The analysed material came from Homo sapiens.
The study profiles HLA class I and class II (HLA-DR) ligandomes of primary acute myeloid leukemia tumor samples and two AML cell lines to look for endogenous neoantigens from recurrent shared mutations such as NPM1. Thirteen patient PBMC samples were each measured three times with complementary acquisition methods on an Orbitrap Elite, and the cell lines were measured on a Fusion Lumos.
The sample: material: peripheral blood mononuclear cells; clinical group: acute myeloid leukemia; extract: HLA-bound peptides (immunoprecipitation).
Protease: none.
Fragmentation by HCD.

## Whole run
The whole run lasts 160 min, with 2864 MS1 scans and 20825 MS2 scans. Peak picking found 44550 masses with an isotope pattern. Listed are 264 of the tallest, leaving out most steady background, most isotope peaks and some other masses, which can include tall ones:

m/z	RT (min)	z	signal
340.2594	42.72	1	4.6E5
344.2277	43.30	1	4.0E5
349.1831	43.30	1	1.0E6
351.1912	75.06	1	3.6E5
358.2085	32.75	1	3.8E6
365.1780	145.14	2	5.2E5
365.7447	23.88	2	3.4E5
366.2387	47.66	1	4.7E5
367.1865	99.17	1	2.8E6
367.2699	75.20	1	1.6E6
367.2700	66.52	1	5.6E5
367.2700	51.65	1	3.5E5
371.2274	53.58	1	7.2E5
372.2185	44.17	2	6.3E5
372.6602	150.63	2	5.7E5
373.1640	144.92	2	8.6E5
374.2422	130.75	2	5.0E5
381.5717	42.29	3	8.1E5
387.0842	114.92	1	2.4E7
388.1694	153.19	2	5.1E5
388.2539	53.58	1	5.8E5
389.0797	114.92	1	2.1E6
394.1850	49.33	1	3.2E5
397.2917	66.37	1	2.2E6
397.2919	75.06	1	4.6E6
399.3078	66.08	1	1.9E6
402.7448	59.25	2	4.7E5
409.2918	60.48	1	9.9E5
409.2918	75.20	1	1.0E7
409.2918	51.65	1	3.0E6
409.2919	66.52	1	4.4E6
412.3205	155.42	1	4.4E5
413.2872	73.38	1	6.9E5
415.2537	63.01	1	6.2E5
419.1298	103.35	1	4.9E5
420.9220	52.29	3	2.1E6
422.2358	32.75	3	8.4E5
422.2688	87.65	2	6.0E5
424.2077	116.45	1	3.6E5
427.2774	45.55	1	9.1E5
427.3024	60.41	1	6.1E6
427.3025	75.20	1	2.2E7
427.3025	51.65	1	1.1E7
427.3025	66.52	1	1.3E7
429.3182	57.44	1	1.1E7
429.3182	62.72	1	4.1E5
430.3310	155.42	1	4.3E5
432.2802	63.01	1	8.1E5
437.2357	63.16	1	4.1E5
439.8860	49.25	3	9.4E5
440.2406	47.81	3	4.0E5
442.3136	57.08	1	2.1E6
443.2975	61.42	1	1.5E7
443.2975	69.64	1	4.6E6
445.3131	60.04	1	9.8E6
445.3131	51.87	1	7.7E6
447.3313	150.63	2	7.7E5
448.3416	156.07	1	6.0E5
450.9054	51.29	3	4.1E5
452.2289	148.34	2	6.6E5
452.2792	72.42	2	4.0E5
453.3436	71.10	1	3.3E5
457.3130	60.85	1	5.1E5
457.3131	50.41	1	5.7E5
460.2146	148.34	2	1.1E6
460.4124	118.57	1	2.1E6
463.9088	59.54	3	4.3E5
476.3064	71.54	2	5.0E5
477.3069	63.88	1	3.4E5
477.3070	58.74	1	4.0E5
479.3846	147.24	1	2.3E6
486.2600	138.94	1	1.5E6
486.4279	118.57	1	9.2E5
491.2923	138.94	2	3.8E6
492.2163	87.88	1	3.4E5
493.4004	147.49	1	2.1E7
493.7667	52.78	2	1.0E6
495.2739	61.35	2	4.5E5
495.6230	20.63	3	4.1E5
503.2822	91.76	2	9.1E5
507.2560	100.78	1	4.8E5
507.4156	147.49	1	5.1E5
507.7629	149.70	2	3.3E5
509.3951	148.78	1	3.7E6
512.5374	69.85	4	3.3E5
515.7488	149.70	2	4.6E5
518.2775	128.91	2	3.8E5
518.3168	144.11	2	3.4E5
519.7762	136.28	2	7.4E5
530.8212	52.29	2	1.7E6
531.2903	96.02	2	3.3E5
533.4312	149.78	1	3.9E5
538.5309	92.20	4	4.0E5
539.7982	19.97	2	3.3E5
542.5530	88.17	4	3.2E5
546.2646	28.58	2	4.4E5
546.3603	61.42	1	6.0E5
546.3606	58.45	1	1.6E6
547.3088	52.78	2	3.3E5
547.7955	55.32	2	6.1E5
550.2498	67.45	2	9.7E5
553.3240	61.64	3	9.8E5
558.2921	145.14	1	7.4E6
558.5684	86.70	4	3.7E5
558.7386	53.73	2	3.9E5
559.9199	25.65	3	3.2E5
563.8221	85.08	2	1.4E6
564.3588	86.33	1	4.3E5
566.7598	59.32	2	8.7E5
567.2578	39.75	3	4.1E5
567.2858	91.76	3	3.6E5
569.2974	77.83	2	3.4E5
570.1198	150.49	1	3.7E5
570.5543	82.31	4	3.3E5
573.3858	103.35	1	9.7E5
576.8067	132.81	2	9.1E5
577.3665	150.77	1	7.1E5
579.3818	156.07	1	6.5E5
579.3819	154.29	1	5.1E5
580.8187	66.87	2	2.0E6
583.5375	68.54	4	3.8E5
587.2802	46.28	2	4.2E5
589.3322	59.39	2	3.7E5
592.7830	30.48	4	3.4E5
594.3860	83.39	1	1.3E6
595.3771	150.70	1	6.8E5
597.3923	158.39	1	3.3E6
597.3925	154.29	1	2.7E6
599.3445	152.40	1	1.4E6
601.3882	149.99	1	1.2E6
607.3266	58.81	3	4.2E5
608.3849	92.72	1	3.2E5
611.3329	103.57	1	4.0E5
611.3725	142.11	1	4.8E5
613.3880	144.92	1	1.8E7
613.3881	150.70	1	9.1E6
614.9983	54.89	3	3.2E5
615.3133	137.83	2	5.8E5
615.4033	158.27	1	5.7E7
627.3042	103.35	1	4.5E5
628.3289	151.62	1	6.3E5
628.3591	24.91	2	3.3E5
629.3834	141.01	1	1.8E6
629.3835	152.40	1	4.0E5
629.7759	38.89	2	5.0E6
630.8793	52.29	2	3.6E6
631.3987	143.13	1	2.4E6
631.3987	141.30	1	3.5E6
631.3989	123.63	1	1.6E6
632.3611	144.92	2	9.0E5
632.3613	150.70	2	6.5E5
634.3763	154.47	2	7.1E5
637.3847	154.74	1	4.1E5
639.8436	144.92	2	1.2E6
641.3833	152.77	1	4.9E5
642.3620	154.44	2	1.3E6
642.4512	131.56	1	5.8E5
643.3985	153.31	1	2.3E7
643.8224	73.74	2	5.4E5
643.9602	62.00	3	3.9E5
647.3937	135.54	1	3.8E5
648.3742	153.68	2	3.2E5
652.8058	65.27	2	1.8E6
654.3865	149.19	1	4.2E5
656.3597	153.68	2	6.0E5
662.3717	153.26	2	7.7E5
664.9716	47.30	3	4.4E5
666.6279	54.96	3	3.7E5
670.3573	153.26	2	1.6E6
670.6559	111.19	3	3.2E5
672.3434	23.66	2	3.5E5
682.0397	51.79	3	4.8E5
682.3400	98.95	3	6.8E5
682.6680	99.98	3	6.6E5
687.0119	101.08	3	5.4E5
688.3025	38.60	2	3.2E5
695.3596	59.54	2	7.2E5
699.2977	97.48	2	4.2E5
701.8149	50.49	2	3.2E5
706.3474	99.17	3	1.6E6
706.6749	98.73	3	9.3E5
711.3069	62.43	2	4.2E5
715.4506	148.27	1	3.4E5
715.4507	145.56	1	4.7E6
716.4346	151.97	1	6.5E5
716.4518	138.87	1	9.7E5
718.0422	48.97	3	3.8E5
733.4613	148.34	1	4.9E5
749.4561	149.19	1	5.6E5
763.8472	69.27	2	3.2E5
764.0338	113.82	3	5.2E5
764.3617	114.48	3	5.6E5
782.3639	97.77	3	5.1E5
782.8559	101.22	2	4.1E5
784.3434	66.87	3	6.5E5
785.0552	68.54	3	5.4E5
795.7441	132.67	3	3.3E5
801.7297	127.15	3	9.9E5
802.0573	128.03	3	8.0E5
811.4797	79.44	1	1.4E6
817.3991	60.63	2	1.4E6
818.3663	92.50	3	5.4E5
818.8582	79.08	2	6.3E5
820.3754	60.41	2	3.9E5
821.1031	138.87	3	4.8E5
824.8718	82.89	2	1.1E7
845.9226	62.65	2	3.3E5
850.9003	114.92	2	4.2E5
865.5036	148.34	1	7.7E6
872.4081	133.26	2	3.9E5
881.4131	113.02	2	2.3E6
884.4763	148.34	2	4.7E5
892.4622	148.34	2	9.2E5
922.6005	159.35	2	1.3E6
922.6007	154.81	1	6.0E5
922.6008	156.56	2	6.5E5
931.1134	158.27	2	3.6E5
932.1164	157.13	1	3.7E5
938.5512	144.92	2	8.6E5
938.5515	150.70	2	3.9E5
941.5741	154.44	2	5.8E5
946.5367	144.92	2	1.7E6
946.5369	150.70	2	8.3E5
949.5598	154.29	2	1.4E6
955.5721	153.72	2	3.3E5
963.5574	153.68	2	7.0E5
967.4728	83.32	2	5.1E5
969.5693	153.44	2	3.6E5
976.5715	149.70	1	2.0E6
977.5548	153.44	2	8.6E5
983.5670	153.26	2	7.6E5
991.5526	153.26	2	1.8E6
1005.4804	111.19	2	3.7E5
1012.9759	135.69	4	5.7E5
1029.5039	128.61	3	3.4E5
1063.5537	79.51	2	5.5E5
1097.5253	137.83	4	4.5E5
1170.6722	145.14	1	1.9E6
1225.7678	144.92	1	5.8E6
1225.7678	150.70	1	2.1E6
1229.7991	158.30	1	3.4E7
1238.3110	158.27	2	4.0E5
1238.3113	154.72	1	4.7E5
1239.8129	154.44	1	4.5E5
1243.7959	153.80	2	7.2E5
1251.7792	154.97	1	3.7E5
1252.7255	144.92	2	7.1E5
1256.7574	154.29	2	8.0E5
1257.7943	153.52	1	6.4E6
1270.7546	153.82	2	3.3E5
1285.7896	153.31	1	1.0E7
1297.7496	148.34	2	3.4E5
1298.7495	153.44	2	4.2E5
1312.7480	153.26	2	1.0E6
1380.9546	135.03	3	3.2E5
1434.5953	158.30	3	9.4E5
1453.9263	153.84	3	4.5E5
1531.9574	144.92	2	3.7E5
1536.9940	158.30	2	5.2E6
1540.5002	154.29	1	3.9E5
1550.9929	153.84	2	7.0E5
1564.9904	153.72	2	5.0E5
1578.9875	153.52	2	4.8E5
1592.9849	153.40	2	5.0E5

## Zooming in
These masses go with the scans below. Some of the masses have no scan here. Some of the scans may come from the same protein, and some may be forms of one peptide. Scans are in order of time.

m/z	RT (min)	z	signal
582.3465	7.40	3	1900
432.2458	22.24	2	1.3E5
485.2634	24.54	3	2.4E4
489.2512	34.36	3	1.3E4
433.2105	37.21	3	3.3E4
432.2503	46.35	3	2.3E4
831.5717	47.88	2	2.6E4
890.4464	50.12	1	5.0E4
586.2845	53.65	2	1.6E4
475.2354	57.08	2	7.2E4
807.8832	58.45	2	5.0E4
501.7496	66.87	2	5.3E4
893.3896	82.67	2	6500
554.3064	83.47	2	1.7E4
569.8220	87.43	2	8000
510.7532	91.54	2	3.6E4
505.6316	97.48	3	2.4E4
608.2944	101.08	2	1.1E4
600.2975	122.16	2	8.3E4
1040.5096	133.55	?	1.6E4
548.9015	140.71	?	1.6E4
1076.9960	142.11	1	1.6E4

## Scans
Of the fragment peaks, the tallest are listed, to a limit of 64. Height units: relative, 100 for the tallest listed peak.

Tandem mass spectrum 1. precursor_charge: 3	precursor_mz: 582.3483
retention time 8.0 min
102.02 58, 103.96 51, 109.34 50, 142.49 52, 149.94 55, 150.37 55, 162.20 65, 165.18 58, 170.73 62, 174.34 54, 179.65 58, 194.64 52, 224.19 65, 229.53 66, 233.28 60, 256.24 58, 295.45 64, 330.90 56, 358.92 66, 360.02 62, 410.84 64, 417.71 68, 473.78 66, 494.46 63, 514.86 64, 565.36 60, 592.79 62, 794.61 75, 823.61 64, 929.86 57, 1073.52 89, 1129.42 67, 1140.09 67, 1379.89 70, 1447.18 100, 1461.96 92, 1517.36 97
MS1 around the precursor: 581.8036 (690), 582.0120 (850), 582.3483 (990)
Top hit: unassigned

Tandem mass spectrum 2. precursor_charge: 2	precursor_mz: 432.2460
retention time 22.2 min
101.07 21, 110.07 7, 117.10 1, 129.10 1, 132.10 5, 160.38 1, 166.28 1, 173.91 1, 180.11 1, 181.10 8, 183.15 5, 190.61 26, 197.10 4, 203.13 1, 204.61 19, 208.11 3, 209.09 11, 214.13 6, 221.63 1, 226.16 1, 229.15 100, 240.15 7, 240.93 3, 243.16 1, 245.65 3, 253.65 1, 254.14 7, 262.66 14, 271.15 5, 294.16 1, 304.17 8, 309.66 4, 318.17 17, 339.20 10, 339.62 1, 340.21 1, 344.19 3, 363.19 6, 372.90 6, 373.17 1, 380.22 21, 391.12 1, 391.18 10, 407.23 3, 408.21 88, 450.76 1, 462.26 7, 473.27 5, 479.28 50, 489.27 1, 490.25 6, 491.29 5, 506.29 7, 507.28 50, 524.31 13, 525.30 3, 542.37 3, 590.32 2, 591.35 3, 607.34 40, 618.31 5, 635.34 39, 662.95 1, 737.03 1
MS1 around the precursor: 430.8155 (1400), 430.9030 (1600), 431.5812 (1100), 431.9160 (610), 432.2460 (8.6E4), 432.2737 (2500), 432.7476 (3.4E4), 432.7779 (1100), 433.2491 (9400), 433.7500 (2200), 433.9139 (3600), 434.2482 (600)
Top hit: GRGHVQPI (99%)
From: Small ribosomal subunit protein eS26 (RPS26, P62854) (or a close relative)
Peak labels: y1+ at 132.10, y2+ at 229.15, b2+ at 214.13, b3+ at 271.15, b4+ at 408.21, b4++ at 204.61, b5+ at 507.28, b5++ at 254.14, b6+ at 635.34, b6++ at 318.17, y3-H2O+ at 339.20, b2-NH3+ at 197.10, b4-NH3+ at 391.18, b5-H2O+ at 489.27, b5-NH3+ at 490.25, b6-NH3+ at 618.31, b6-NH3++ at 309.66, a3+ at 243.16, a4+ at 380.22, a5+ at 479.28, a6+ at 607.34, internal GHV at 294.16, imm Q at 101.07, imm H at 110.07

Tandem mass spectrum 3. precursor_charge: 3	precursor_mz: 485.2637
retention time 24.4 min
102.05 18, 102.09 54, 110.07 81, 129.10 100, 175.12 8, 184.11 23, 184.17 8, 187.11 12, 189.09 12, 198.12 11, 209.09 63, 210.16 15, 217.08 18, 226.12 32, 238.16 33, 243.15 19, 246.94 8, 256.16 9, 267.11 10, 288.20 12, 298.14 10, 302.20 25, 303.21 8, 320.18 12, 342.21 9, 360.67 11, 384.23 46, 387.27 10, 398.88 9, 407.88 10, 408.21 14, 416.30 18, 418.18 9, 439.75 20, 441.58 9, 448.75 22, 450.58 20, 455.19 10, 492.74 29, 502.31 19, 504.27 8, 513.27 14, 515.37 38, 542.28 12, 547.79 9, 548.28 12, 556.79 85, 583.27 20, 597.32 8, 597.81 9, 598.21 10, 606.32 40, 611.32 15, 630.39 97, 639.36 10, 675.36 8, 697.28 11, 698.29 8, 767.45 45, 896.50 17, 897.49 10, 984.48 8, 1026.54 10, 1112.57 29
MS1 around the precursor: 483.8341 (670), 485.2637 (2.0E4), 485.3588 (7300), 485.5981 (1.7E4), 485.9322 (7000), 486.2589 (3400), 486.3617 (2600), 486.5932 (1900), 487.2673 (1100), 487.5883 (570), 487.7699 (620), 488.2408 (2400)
Top hit: NKVSEEHDVLRK (99%)
From: Hematopoietic lineage cell-specific protein (HCLS1, P14317)
Peak labels: y2+ at 303.21, y3+ at 416.30, y4+ at 515.37, y5+ at 630.39, y6+ at 767.45, y6++ at 384.23, y7+ at 896.50, y7++ at 448.75, y8++ at 513.27, y9+ at 1112.57, y9++ at 556.79, y10++ at 606.32, b2+ at 243.15, b3+ at 342.21, y1-H2O+ at 129.10, y7-H2O++ at 439.75, y8-H2O++ at 504.27, y9-H2O++ at 547.79, y9-NH3++ at 548.28, y10-H2O++ at 597.32, y10-NH3++ at 597.81, b2-NH3+ at 226.12, internal VS at 187.11, internal SE-CO at 189.09, internal SE at 217.08, internal EH at 267.11, imm E at 102.05, imm H at 110.07

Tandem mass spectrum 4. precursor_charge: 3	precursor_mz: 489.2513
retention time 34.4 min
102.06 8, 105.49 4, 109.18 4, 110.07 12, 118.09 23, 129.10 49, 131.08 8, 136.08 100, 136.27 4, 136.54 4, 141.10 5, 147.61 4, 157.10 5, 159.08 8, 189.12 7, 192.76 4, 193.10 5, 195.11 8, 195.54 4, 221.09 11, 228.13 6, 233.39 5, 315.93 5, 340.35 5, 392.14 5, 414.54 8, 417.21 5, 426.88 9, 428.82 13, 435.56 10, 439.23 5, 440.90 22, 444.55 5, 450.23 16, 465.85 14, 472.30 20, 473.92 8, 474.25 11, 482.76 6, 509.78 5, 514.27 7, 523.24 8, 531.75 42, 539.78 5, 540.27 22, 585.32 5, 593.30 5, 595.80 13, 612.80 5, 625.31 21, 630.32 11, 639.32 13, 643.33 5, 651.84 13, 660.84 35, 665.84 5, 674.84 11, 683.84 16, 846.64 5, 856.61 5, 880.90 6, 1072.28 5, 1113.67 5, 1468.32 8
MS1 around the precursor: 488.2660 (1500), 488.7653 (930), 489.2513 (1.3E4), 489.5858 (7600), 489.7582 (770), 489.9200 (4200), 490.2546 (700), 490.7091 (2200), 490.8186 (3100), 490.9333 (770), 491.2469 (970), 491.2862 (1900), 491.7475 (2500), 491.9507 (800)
Top hit: YGVERDRADKSAV (99%)
From: Hematopoietic lineage cell-specific protein (HCLS1, P14317)
Peak labels: y1+ at 118.09, y2+ at 189.12, y12++ at 651.84, b2+ at 221.09, b9++ at 531.75, b10++ at 595.80, b11++ at 639.32, b12++ at 674.84, y12-NH3++ at 643.33, b9-NH3++ at 523.24, b11-H2O++ at 630.32, b12-H2O++ at 665.84, a2+ at 193.10, imm E at 102.06, imm Y at 136.08

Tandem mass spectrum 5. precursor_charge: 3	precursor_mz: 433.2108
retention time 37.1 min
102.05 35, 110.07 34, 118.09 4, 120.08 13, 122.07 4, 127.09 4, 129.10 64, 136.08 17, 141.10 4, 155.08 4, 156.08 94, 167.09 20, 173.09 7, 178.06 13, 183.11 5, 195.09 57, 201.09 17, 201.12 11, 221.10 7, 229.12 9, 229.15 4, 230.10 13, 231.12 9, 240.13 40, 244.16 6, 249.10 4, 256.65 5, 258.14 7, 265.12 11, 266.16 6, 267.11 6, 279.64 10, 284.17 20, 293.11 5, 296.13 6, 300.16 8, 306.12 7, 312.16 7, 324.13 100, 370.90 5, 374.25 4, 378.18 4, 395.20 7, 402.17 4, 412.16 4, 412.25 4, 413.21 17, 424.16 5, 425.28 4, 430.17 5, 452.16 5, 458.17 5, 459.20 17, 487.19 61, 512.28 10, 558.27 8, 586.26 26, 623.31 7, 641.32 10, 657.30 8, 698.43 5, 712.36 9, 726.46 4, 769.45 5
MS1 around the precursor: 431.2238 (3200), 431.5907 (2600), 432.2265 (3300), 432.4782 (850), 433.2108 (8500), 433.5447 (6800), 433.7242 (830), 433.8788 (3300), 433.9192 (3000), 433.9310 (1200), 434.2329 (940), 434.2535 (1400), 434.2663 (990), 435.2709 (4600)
Top hit: GHEYVAEVEKH (99%)
From: Hematopoietic lineage cell-specific protein (HCLS1, P14317)
Peak labels: y1+ at 156.08, y2+ at 284.17, y3+ at 413.21, y4+ at 512.28, y4++ at 256.65, y5+ at 641.32, y6+ at 712.36, b2+ at 195.09, b3+ at 324.13, b4+ at 487.19, b5+ at 586.26, b6+ at 657.30, y2-H2O+ at 266.16, y3-H2O+ at 395.20, y5-H2O+ at 623.31, y5-H2O++ at 312.16, b3-H2O+ at 306.12, a2+ at 167.09, a3+ at 296.13, a4+ at 459.20, internal AE-CO at 173.09, internal AE at 201.09, internal EV-CO at 201.12, internal EV at 229.12, internal EK-H2O at 240.13, internal HE-H2O at 249.10, internal EK at 258.14, internal EY-CO at 265.12, internal HE at 267.11, internal EY at 293.11, internal VAE at 300.16, internal HEY-H2O at 412.16, internal HEY at 430.17, imm E at 102.05, imm H at 110.07, imm Y at 136.08

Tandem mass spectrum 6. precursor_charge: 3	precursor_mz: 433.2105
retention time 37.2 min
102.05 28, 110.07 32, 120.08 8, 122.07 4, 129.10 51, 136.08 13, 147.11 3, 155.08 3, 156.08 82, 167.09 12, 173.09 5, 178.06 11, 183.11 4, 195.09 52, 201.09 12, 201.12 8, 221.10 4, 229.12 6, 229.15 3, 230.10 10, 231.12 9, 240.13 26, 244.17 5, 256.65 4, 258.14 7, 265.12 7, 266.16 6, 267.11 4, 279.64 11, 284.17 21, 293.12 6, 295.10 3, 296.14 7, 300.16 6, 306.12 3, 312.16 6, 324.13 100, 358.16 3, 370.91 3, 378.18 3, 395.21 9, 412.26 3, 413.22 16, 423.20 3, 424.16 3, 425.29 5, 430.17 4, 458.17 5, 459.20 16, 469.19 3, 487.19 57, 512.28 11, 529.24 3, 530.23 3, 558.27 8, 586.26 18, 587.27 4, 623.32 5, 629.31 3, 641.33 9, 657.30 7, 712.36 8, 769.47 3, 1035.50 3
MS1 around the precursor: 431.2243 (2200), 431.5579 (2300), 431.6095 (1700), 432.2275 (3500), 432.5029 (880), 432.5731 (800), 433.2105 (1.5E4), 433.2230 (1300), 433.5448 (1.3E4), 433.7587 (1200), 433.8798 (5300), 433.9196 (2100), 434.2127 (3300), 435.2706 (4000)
Same precursor as scan 5 and at about the same time. The peaks in common include scan 5's b6+, y1+, y2+, y3+, y4+, y4++, y5+ and y6+.
Top hit: GHEYVAEVEKH (99%)
From: Hematopoietic lineage cell-specific protein (HCLS1, P14317)
Peak labels: y1+ at 156.08, y2+ at 284.17, y3+ at 413.22, y4+ at 512.28, y4++ at 256.65, y5+ at 641.33, y6+ at 712.36, b2+ at 195.09, b3+ at 324.13, b4+ at 487.19, b5+ at 586.26, b6+ at 657.30, y2-H2O+ at 266.16, y3-H2O+ at 395.21, y5-H2O++ at 312.16, b3-H2O+ at 306.12, b4-H2O+ at 469.19, a2+ at 167.09, a3+ at 296.14, a4+ at 459.20, a5+ at 558.27, a6+ at 629.31, internal AE-CO at 173.09, internal AE at 201.09, internal EV-CO at 201.12, internal EV at 229.12, internal EK-H2O at 240.13, internal EK at 258.14, internal EY-CO at 265.12, internal HE at 267.11, internal EY at 293.12, internal VAE at 300.16, internal EVE at 358.16, internal HEY at 430.17, internal HEYV at 529.24, imm E at 102.05, imm H at 110.07, imm Y at 136.08

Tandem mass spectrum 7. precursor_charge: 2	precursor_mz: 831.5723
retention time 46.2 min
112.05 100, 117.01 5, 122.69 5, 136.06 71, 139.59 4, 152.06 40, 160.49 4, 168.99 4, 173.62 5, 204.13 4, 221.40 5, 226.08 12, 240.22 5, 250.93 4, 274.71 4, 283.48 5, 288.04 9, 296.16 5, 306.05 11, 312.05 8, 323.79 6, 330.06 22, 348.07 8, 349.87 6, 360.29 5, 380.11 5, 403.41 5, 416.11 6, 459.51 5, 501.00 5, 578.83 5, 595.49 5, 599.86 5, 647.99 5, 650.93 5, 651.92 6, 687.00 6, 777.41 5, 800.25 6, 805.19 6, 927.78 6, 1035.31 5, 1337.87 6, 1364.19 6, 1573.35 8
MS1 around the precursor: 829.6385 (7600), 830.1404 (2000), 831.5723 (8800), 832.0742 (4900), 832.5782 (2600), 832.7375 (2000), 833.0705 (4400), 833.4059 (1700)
Top hit: unidentified

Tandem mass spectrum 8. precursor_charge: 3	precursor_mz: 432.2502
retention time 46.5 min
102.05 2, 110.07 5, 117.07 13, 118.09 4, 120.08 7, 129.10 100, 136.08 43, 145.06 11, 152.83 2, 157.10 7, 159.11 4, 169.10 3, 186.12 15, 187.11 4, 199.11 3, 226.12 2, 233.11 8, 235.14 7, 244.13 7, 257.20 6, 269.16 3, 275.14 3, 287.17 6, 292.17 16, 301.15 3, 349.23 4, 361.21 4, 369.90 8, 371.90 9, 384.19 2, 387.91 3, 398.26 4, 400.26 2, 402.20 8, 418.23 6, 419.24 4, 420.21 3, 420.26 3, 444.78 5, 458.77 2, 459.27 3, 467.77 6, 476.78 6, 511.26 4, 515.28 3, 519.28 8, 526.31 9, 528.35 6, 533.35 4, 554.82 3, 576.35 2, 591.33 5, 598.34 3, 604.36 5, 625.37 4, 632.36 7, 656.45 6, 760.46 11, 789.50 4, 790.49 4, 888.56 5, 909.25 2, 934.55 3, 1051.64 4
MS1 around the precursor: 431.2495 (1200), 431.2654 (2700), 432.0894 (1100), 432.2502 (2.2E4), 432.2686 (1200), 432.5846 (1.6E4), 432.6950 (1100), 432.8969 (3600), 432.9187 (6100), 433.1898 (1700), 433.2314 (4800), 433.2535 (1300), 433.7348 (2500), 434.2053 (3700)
Top hit: SGVYKKLTGKDV (99%)
From: Small ribosomal subunit protein eS7 (RPS7, P62081)
Peak labels: y1+ at 118.09, y2+ at 233.11, y3+ at 361.21, y4+ at 418.23, y5+ at 519.28, y6+ at 632.36, y7+ at 760.46, y8+ at 888.56, y8++ at 444.78, y9++ at 526.31, y11++ at 604.36, b2+ at 145.06, b3+ at 244.13, b9+ at 934.55, b9++ at 467.77, b3-H2O+ at 226.12, b9-H2O++ at 458.77, a2+ at 117.07, internal TGK-H2O at 269.16, internal TGK at 287.17, internal GKD at 301.15, internal TGKD at 402.20, internal YKK at 420.26, internal YKKL at 533.35, imm Y at 136.08

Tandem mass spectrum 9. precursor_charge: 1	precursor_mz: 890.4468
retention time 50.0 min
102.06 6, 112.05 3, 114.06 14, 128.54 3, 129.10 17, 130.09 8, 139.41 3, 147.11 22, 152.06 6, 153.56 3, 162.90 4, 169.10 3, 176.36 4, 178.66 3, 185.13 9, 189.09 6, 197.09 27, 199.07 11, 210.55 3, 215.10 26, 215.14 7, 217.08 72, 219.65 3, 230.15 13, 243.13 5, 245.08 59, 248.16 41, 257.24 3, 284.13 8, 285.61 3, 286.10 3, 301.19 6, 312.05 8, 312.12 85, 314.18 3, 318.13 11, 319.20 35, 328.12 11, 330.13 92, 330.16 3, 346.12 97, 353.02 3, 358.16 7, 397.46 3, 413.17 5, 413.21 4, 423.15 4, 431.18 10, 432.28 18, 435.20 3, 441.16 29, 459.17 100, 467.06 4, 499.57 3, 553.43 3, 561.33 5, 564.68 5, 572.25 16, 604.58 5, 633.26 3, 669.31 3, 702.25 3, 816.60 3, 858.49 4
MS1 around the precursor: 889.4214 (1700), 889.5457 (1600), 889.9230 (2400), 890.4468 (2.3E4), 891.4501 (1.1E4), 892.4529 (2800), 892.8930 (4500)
Top hit: [Acetyl]-ATDELATK (99%)
From: EF-hand domain-containing protein D2 (EFHD2, Q96C19)
Peak labels: y1+ at 147.11, y2+ at 248.16, y3+ at 319.20, y4+ at 432.28, b1+ at 114.06, b2+ at 215.10, b3+ at 330.13, b4+ at 459.17, b5+ at 572.25, y1-H2O+ at 129.10, y2-H2O+ at 230.15, y3-H2O+ at 301.19, b4-H2O+ at 441.16, a4+ at 431.18, internal TDE-H2O at 328.12, internal TDE at 346.12, internal DEL at 358.16, imm E at 102.06

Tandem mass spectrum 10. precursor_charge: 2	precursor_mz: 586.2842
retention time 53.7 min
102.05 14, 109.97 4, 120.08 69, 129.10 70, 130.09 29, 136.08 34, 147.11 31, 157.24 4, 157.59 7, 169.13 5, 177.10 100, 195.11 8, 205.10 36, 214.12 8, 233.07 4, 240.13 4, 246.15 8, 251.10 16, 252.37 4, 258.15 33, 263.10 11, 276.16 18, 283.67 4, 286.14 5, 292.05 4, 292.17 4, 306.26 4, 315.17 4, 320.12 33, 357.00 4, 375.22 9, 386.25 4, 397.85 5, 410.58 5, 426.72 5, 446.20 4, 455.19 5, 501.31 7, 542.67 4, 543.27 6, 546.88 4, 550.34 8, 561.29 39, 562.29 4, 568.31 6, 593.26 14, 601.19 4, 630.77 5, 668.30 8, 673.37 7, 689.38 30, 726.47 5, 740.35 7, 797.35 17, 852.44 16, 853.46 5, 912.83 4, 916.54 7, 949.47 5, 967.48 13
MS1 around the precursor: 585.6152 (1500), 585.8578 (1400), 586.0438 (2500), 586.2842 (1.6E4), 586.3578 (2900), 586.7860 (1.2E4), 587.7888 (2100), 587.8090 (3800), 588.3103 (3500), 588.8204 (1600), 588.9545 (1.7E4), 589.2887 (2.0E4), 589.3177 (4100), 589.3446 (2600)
Top hit: GFDYKGEVEK (99%)
From: Hematopoietic lineage cell-specific protein (HCLS1, P14317)
Peak labels: y1+ at 147.11, y2+ at 276.16, y3+ at 375.22, y5+ at 561.29, y6+ at 689.38, y7+ at 852.44, y7++ at 426.72, y8+ at 967.48, b2+ at 205.10, b3+ at 320.12, b6+ at 668.30, b7+ at 797.35, y1-H2O+ at 129.10, y1-NH3+ at 130.09, y2-H2O+ at 258.15, y5-H2O+ at 543.27, y8-H2O+ at 949.47, a2+ at 177.10, internal FD at 263.10, internal GEV at 286.14, internal YK at 292.17, internal KGE at 315.17, imm E at 102.05, imm F at 120.08, imm Y at 136.08

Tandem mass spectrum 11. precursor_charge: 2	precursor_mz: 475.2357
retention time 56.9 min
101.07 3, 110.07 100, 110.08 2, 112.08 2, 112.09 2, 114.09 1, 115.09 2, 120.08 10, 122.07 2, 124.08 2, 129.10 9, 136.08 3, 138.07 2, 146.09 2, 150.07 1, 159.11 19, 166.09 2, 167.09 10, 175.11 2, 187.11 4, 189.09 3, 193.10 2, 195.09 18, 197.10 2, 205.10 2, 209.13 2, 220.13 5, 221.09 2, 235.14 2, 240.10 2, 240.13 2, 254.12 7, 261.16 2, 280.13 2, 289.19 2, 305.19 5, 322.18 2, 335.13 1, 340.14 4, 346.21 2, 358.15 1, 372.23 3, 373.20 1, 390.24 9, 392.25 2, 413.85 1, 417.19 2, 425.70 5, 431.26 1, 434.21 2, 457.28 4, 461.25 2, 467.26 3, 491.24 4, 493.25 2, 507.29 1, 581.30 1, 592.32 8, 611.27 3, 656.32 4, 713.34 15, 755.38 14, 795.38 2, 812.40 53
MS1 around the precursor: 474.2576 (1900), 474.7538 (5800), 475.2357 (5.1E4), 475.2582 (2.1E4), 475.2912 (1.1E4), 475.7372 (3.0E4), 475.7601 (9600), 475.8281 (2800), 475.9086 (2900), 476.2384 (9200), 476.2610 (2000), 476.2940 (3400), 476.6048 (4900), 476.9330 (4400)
Top hit: HGYGGRFGV (99%)
From: Hematopoietic lineage cell-specific protein (HCLS1, P14317)
Peak labels: y2+ at 175.11, y3+ at 322.18, y6+ at 592.32, y7+ at 755.38, y8+ at 812.40, b2+ at 195.09, b3+ at 358.15, y4-NH3+ at 461.25, y8-NH3+ at 795.38, b3-H2O+ at 340.14, b6-NH3+ at 611.27, a2+ at 167.09, internal GY-CO at 193.10, internal FG at 205.10, internal GY at 221.09, internal GYGG at 335.13, internal YGGR at 434.21, imm H at 110.07, imm R-NH3 at 112.09, imm F at 120.08, imm Y at 136.08

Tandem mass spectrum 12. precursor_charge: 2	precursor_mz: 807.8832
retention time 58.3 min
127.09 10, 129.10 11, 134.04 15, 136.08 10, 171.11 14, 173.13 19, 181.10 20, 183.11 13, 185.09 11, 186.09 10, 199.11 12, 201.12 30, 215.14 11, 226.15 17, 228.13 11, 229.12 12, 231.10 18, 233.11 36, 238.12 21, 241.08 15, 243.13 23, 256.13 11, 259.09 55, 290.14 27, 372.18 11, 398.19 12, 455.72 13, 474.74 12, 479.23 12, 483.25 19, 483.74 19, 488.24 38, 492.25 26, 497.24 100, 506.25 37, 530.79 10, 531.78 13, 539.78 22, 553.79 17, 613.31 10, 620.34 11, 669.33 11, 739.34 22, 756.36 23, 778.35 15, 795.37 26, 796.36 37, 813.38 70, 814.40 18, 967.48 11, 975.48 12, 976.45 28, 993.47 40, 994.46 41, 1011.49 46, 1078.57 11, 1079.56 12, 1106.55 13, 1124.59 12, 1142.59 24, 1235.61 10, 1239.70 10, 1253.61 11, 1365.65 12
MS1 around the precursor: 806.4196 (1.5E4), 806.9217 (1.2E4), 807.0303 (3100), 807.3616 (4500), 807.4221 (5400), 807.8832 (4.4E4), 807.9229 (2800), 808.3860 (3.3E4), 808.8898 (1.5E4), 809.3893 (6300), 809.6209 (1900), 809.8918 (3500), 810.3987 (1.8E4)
Top hit: QGPKGGSGSGPTIEEVD (99%)
From: Heat shock 70 kDa protein 1A (HSPA1A, P0DMV8)
Peak labels: y1+ at 134.04, y2+ at 233.11, b2+ at 186.09, b8+ at 669.33, b9+ at 756.36, b10+ at 813.38, b11++ at 455.72, b12+ at 1011.49, b12++ at 506.25, b14+ at 1253.61, b9-NH3+ at 739.34, b10-H2O+ at 795.37, b10-NH3+ at 796.36, b10-H2O++ at 398.19, b12-H2O+ at 993.47, b12-NH3+ at 994.46, b12-H2O++ at 497.24, b13-H2O+ at 1106.55, b13-H2O++ at 553.79, b14-H2O+ at 1235.61, b15-NH3+ at 1365.65, internal PT-CO at 171.11, internal PT-H2O at 181.10, internal PT at 199.11, internal EV-CO at 201.12, internal TI at 215.14, internal PK at 226.15, internal EV at 229.12, internal EE-CO at 231.10, internal GPT-H2O at 238.12, internal EE-H2O at 241.08, internal IE at 243.13, internal GPT at 256.13, internal EE at 259.09, internal IEE at 372.18

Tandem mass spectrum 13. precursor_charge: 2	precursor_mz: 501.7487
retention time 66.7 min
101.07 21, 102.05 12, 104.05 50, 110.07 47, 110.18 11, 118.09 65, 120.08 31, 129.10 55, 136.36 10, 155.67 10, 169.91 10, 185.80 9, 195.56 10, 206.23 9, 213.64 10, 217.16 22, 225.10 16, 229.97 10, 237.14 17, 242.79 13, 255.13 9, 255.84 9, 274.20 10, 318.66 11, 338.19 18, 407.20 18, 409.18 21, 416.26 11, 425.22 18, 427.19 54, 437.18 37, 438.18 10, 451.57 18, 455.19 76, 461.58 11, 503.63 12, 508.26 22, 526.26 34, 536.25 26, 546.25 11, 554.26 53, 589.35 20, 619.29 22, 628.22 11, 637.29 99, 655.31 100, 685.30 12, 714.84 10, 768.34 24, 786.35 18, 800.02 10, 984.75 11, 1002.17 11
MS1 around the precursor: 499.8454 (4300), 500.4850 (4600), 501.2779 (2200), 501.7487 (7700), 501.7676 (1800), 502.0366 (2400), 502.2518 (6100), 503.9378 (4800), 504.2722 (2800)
Top hit: ETSHVTMVV (99%)
From: E3 ubiquitin-protein transferase MAEA (MAEA, Q7L5Y9)
Peak labels: y1+ at 118.09, y2+ at 217.16, b4+ at 455.19, b5+ at 554.26, b6+ at 655.31, b7+ at 786.35, b4-H2O+ at 437.18, b5-H2O+ at 536.25, b6-H2O+ at 637.29, b7-H2O+ at 768.34, a1+ at 102.05, a4+ at 427.19, a5+ at 526.26, internal SH at 225.10, internal HV at 237.14, internal TSHV at 425.22, imm M at 104.05, imm H at 110.07

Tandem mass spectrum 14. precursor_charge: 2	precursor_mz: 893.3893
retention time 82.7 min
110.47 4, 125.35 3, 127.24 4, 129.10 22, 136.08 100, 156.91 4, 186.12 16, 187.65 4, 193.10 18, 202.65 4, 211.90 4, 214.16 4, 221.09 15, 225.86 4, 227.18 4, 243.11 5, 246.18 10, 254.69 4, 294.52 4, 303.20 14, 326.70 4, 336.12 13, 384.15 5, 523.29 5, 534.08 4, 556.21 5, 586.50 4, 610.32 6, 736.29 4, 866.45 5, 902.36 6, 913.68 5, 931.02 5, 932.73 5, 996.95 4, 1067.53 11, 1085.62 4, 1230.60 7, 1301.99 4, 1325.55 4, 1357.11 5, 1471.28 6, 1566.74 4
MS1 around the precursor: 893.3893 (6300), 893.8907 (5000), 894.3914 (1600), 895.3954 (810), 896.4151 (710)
Top hit: YGYGDYSNQQSGYGKV (99%)
From: Heterogeneous nuclear ribonucleoprotein D0 (HNRNPD, Q14103)
Peak labels: y2+ at 246.18, y3+ at 303.20, y5+ at 523.29, y6+ at 610.32, y8+ at 866.45, y10+ at 1067.53, b2+ at 221.09, b3+ at 384.15, b5+ at 556.21, a2+ at 193.10, internal GK at 186.12, internal YGD at 336.12, imm Y at 136.08

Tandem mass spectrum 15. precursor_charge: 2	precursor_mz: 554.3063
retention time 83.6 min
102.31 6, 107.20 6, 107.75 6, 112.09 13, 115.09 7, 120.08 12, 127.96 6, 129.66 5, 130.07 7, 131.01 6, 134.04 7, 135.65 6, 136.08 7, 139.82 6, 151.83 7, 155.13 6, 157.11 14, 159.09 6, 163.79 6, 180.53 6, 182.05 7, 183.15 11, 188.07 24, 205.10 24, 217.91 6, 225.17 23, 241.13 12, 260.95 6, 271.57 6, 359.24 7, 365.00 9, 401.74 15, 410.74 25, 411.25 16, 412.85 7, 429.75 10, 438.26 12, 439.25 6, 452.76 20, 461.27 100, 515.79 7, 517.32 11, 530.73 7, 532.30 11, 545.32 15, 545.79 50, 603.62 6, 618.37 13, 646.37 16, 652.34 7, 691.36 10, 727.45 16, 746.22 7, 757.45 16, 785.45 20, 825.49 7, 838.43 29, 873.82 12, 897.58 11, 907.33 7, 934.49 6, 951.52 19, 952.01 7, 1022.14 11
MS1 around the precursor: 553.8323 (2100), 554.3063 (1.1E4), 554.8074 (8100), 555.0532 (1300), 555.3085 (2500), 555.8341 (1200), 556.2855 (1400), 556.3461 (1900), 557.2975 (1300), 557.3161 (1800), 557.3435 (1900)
Top hit: RLFGATRTW (99%)
From: Large ribosomal subunit protein mL54 (MRPL54, Q6P161)
Peak labels: y1+ at 205.10, y6+ at 691.36, y7+ at 838.43, y8+ at 951.52, b5+ at 545.32, b6+ at 646.37, b7++ at 401.74, y8-NH3+ at 934.49, b7-NH3+ at 785.45, a6+ at 618.37, precursor-NH3++ at 545.79, imm R-NH3 at 112.09, imm F at 120.08, imm W at 159.09

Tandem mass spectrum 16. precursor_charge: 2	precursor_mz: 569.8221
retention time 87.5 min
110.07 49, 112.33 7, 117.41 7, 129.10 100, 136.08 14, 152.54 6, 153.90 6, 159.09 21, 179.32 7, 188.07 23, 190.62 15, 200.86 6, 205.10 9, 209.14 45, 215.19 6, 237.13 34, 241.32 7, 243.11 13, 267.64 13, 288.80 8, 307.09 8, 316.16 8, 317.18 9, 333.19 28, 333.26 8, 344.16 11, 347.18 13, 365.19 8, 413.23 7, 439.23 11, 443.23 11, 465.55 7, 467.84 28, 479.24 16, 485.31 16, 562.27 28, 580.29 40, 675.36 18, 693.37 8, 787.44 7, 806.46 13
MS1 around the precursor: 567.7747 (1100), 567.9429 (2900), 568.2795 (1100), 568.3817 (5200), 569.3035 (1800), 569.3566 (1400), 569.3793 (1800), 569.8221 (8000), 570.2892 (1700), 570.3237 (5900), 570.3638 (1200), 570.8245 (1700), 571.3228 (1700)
Top hit: HVQNTIIKW (99%)
From: Caspase recruitment domain-containing protein 16 (CARD16, Q5EG05)
Peak labels: y1+ at 205.10, y2+ at 333.19, b2+ at 237.13, b3+ at 365.19, b4+ at 479.24, b5+ at 580.29, b6+ at 693.37, b6++ at 347.18, b7+ at 806.46, y2-NH3+ at 316.16, b5-H2O+ at 562.27, b6-H2O+ at 675.36, a2+ at 209.14, internal QN at 243.11, internal QNT at 344.16, internal VQNT at 443.23, imm H at 110.07, imm W at 159.09

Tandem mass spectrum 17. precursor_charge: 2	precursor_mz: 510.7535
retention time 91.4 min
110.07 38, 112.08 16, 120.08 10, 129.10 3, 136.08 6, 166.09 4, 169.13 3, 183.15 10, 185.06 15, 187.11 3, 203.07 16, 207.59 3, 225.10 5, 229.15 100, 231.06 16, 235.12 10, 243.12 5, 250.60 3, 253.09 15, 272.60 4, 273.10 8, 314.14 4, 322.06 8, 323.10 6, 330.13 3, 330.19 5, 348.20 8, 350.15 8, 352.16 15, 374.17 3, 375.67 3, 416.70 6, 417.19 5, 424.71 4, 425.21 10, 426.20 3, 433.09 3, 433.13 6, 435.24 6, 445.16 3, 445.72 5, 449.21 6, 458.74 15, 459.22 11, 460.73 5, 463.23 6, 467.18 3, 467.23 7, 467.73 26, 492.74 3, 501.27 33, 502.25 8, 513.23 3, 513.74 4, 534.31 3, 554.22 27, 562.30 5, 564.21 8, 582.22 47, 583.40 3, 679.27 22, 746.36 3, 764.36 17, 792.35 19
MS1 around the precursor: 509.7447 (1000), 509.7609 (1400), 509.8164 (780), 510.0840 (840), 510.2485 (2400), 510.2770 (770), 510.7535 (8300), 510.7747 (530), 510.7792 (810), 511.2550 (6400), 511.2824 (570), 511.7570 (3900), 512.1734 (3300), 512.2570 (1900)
Top hit: DDVDHPLPI (99%)
From: Src kinase-associated phosphoprotein 2 (SKAP2, O75563)
Peak labels: y2+ at 229.15, b2+ at 231.06, b3+ at 330.13, b4+ at 445.16, b5+ at 582.22, b6+ at 679.27, b7+ at 792.35, b5-H2O+ at 564.21, a2+ at 203.07, a5+ at 554.22, a7+ at 764.36, internal HPL at 348.20, internal DHP at 350.15, internal VDH at 352.16, internal VDHP at 449.21, internal DHPL at 463.23, imm H at 110.07

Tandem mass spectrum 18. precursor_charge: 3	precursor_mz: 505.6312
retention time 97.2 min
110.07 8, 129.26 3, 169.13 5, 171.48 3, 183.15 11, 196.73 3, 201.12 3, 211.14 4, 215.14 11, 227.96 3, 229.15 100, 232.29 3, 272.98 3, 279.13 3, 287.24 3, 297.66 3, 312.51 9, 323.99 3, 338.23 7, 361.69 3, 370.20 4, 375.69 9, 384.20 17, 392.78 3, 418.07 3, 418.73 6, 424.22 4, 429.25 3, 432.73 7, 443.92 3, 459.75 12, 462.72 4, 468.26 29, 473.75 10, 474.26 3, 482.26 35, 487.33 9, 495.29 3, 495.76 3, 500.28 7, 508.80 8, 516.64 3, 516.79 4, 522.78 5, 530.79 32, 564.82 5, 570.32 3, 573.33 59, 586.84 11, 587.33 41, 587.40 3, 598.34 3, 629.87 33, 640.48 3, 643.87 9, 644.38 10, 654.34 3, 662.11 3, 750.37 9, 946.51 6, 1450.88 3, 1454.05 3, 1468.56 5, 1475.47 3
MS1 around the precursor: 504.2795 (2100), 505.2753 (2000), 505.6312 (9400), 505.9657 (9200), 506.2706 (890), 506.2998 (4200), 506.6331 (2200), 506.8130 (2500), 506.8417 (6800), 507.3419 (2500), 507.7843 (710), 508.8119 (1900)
Top hit: RTSREHPVPLLPI (99%)
From: Hematopoietic lineage cell-specific protein (HCLS1, P14317)
Peak labels: y2+ at 229.15, b6++ at 384.20, b7++ at 432.73, b8++ at 482.26, b9++ at 530.79, b10++ at 587.33, b11++ at 643.87, y2-H2O+ at 211.14, b6-NH3+ at 750.37, b6-NH3++ at 375.69, b7-NH3++ at 424.22, b8-NH3++ at 473.75, imm H at 110.07, b11++ iso1 at 644.38

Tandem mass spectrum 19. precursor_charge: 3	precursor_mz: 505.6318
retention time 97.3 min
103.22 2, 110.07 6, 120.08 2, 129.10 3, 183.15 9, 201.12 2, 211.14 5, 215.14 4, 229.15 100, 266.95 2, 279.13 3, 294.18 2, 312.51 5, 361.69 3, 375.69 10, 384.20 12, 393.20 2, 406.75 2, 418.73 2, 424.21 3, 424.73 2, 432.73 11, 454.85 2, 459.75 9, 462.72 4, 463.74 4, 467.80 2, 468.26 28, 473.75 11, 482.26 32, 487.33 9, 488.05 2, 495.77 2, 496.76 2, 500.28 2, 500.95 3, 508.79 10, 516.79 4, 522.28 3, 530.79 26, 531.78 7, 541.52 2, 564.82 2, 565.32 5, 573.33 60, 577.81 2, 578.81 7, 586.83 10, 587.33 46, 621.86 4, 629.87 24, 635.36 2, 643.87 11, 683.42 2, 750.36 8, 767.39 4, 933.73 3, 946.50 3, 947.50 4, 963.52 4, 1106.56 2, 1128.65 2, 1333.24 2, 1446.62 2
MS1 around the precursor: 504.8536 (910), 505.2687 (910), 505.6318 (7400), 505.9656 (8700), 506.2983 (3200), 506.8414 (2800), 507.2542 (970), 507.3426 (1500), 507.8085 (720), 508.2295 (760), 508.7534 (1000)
The same precursor as scan 18 and at about the same time. Shared peaks include scan 18's b6++, b7++, b8++, b9++, b10++, b11++ and y2+.
Top hit: RTSREHPVPLLPI (99%)
From: Hematopoietic lineage cell-specific protein (HCLS1, P14317)
Peak labels: y2+ at 229.15, b6+ at 767.39, b6++ at 384.20, b7++ at 432.73, b8+ at 963.52, b8++ at 482.26, b9++ at 530.79, b10++ at 587.33, b11++ at 643.87, y2-H2O+ at 211.14, b6-NH3+ at 750.36, b6-NH3++ at 375.69, b7-NH3++ at 424.21, b8-NH3+ at 946.50, b8-NH3++ at 473.75, b9-NH3++ at 522.28, b10-NH3++ at 578.81, b11-NH3++ at 635.36, internal PVP at 294.18, imm H at 110.07, b8-NH3+ iso1 at 947.50

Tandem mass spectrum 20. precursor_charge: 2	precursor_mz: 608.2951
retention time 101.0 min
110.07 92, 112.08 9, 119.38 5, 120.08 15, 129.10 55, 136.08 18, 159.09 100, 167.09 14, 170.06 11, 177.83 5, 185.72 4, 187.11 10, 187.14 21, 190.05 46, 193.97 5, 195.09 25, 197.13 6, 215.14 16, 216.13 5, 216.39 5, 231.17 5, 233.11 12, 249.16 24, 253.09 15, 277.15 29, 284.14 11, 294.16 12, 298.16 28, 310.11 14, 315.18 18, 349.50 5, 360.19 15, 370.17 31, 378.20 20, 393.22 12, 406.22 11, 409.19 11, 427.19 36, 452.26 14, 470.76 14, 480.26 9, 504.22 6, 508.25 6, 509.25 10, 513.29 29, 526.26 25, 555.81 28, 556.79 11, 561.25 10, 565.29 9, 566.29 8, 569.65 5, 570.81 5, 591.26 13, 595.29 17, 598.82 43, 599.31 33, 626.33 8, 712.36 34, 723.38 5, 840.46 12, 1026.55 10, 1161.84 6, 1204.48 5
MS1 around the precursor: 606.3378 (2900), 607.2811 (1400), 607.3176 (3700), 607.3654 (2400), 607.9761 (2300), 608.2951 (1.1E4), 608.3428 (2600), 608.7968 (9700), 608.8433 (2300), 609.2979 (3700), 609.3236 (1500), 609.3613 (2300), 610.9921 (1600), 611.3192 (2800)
Top hit: [Acetyl]-M[Oxidation]WKSVVGHDV (99%)
From: Hematopoietic lineage cell-specific protein (HCLS1, P14317)
Peak labels: y2+ at 233.11, y3+ at 370.17, y4+ at 427.19, y5+ at 526.26, y7+ at 712.36, y8+ at 840.46, y9+ at 1026.55, b1+ at 190.05, b3+ at 504.22, b4+ at 591.26, y4-H2O+ at 409.19, y5-H2O+ at 508.25, b5-CH4SO+ at 626.33, internal VGH at 294.16, internal GHD at 310.11, imm H at 110.07, imm W at 159.09

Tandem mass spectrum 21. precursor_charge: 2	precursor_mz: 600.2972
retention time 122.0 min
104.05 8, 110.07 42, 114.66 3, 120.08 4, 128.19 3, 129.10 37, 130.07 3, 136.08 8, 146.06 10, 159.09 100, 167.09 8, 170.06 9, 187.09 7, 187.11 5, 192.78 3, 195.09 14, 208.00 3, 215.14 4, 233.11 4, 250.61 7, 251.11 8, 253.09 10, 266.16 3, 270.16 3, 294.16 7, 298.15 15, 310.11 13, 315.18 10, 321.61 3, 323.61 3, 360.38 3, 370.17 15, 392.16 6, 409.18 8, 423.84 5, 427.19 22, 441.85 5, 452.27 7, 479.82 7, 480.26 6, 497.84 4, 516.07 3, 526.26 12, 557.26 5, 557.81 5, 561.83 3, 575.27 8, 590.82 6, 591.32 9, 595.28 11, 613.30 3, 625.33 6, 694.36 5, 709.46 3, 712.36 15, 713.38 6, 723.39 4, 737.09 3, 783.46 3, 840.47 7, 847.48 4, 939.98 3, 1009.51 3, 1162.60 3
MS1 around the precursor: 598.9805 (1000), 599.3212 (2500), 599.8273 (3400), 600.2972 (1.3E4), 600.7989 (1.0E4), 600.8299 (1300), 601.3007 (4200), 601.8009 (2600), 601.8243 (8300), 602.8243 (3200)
Against scan 20, the neutral mass is about 16.00 Da lighter. The peaks in common include that scan's y2+, y3+, y4+, y5+, y7+ and y8+. Shifted by that mass: scan 20's b4+ to 575.27.
Top hit: [Acetyl]-MWKSVVGHDV (99%)
From: Hematopoietic lineage cell-specific protein (HCLS1, P14317)
Peak labels: y2+ at 233.11, y3+ at 370.17, y4+ at 427.19, y5+ at 526.26, y6+ at 625.33, y7+ at 712.36, y8+ at 840.47, b4+ at 575.27, y4-H2O+ at 409.18, y7-H2O+ at 694.36, y9-NH3+ at 1009.51, b4-H2O+ at 557.26, a1+ at 146.06, internal GH-CO at 167.09, internal SV at 187.11, internal GH at 195.09, internal HD at 253.09, internal VGH at 294.16, internal GHD at 310.11, internal WK at 315.18, imm M at 104.05, imm H at 110.07, imm W at 159.09

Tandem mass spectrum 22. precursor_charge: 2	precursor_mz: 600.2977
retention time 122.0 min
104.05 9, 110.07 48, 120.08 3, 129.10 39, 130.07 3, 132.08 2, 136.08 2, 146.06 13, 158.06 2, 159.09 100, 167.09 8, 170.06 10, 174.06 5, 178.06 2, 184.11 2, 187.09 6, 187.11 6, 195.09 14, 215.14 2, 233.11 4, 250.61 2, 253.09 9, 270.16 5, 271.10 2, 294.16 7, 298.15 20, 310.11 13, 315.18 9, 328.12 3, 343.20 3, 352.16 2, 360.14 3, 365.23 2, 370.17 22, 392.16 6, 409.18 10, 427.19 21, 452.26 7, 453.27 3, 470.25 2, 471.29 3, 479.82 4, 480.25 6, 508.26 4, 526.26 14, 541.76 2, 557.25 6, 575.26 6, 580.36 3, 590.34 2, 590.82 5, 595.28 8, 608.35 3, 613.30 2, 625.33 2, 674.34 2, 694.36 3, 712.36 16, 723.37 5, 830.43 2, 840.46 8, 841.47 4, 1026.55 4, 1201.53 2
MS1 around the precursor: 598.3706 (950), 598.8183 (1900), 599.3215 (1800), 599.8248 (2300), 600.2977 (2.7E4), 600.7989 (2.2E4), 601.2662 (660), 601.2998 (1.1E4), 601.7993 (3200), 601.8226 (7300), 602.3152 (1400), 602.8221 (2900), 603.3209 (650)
The same precursor as scan 21 and at about the same time. The peaks in common include that scan's b4+, y2+, y3+, y4+, y5+, y6+, y7+ and y8+.
Top hit: [Acetyl]-MWKSVVGHDV (99%)
From: Hematopoietic lineage cell-specific protein (HCLS1, P14317)
Peak labels: y2+ at 233.11, y3+ at 370.17, y4+ at 427.19, y5+ at 526.26, y6+ at 625.33, y7+ at 712.36, y8+ at 840.46, b1+ at 174.06, b2+ at 360.14, b4+ at 575.26, b5+ at 674.34, b7+ at 830.43, b9++ at 541.76, y3-H2O+ at 352.16, y4-H2O+ at 409.18, y5-H2O+ at 508.26, y7-H2O+ at 694.36, b4-H2O+ at 557.25, a1+ at 146.06, internal GH-CO at 167.09, internal SV at 187.11, internal GH at 195.09, internal HD at 253.09, internal VGH at 294.16, internal GHD at 310.11, internal WK at 315.18, internal SVVG at 343.20, imm M at 104.05, imm H at 110.07, imm W at 159.09

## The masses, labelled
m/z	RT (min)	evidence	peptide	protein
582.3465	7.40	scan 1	no label	-
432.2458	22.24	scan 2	GRGHVQPI	RPS26 (or a close relative)
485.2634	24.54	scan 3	NKVSEEHDVLRK	HCLS1
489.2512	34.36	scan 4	YGVERDRADKSAV	HCLS1
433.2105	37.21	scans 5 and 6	GHEYVAEVEKH	HCLS1
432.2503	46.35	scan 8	SGVYKKLTGKDV	RPS7
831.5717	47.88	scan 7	no label	-
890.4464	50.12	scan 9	[Acetyl]-ATDELATK	EFHD2
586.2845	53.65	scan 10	GFDYKGEVEK	HCLS1
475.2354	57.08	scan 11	HGYGGRFGV	HCLS1
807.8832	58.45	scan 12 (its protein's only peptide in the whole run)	QGPKGGSGSGPTIEEVD	HSPA1A (rests on one peptide)
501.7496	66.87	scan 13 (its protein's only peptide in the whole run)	ETSHVTMVV	MAEA (rests on one peptide)
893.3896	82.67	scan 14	YGYGDYSNQQSGYGKV	HNRNPD
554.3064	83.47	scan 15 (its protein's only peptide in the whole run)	RLFGATRTW	MRPL54 (rests on one peptide)
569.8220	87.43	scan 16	HVQNTIIKW	CARD16
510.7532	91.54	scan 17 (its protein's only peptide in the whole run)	DDVDHPLPI	SKAP2 (rests on one peptide)
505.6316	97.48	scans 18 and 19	RTSREHPVPLLPI	HCLS1
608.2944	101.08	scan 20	[Acetyl]-M[Oxidation]WKSVVGHDV	HCLS1
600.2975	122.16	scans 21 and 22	[Acetyl]-MWKSVVGHDV	HCLS1
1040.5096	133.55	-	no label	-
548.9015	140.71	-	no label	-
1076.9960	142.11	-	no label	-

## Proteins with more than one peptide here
- Scans 3, 4, 5, 6, 10, 11, 18, 19, 20, 21 and 22: 7 peptides of Hematopoietic lineage cell-specific protein (HCLS1, P14317). These scans cover residues 1-10, 59-70, 81-89, 100-110, 124-146 and 318-330 of its 486 residues.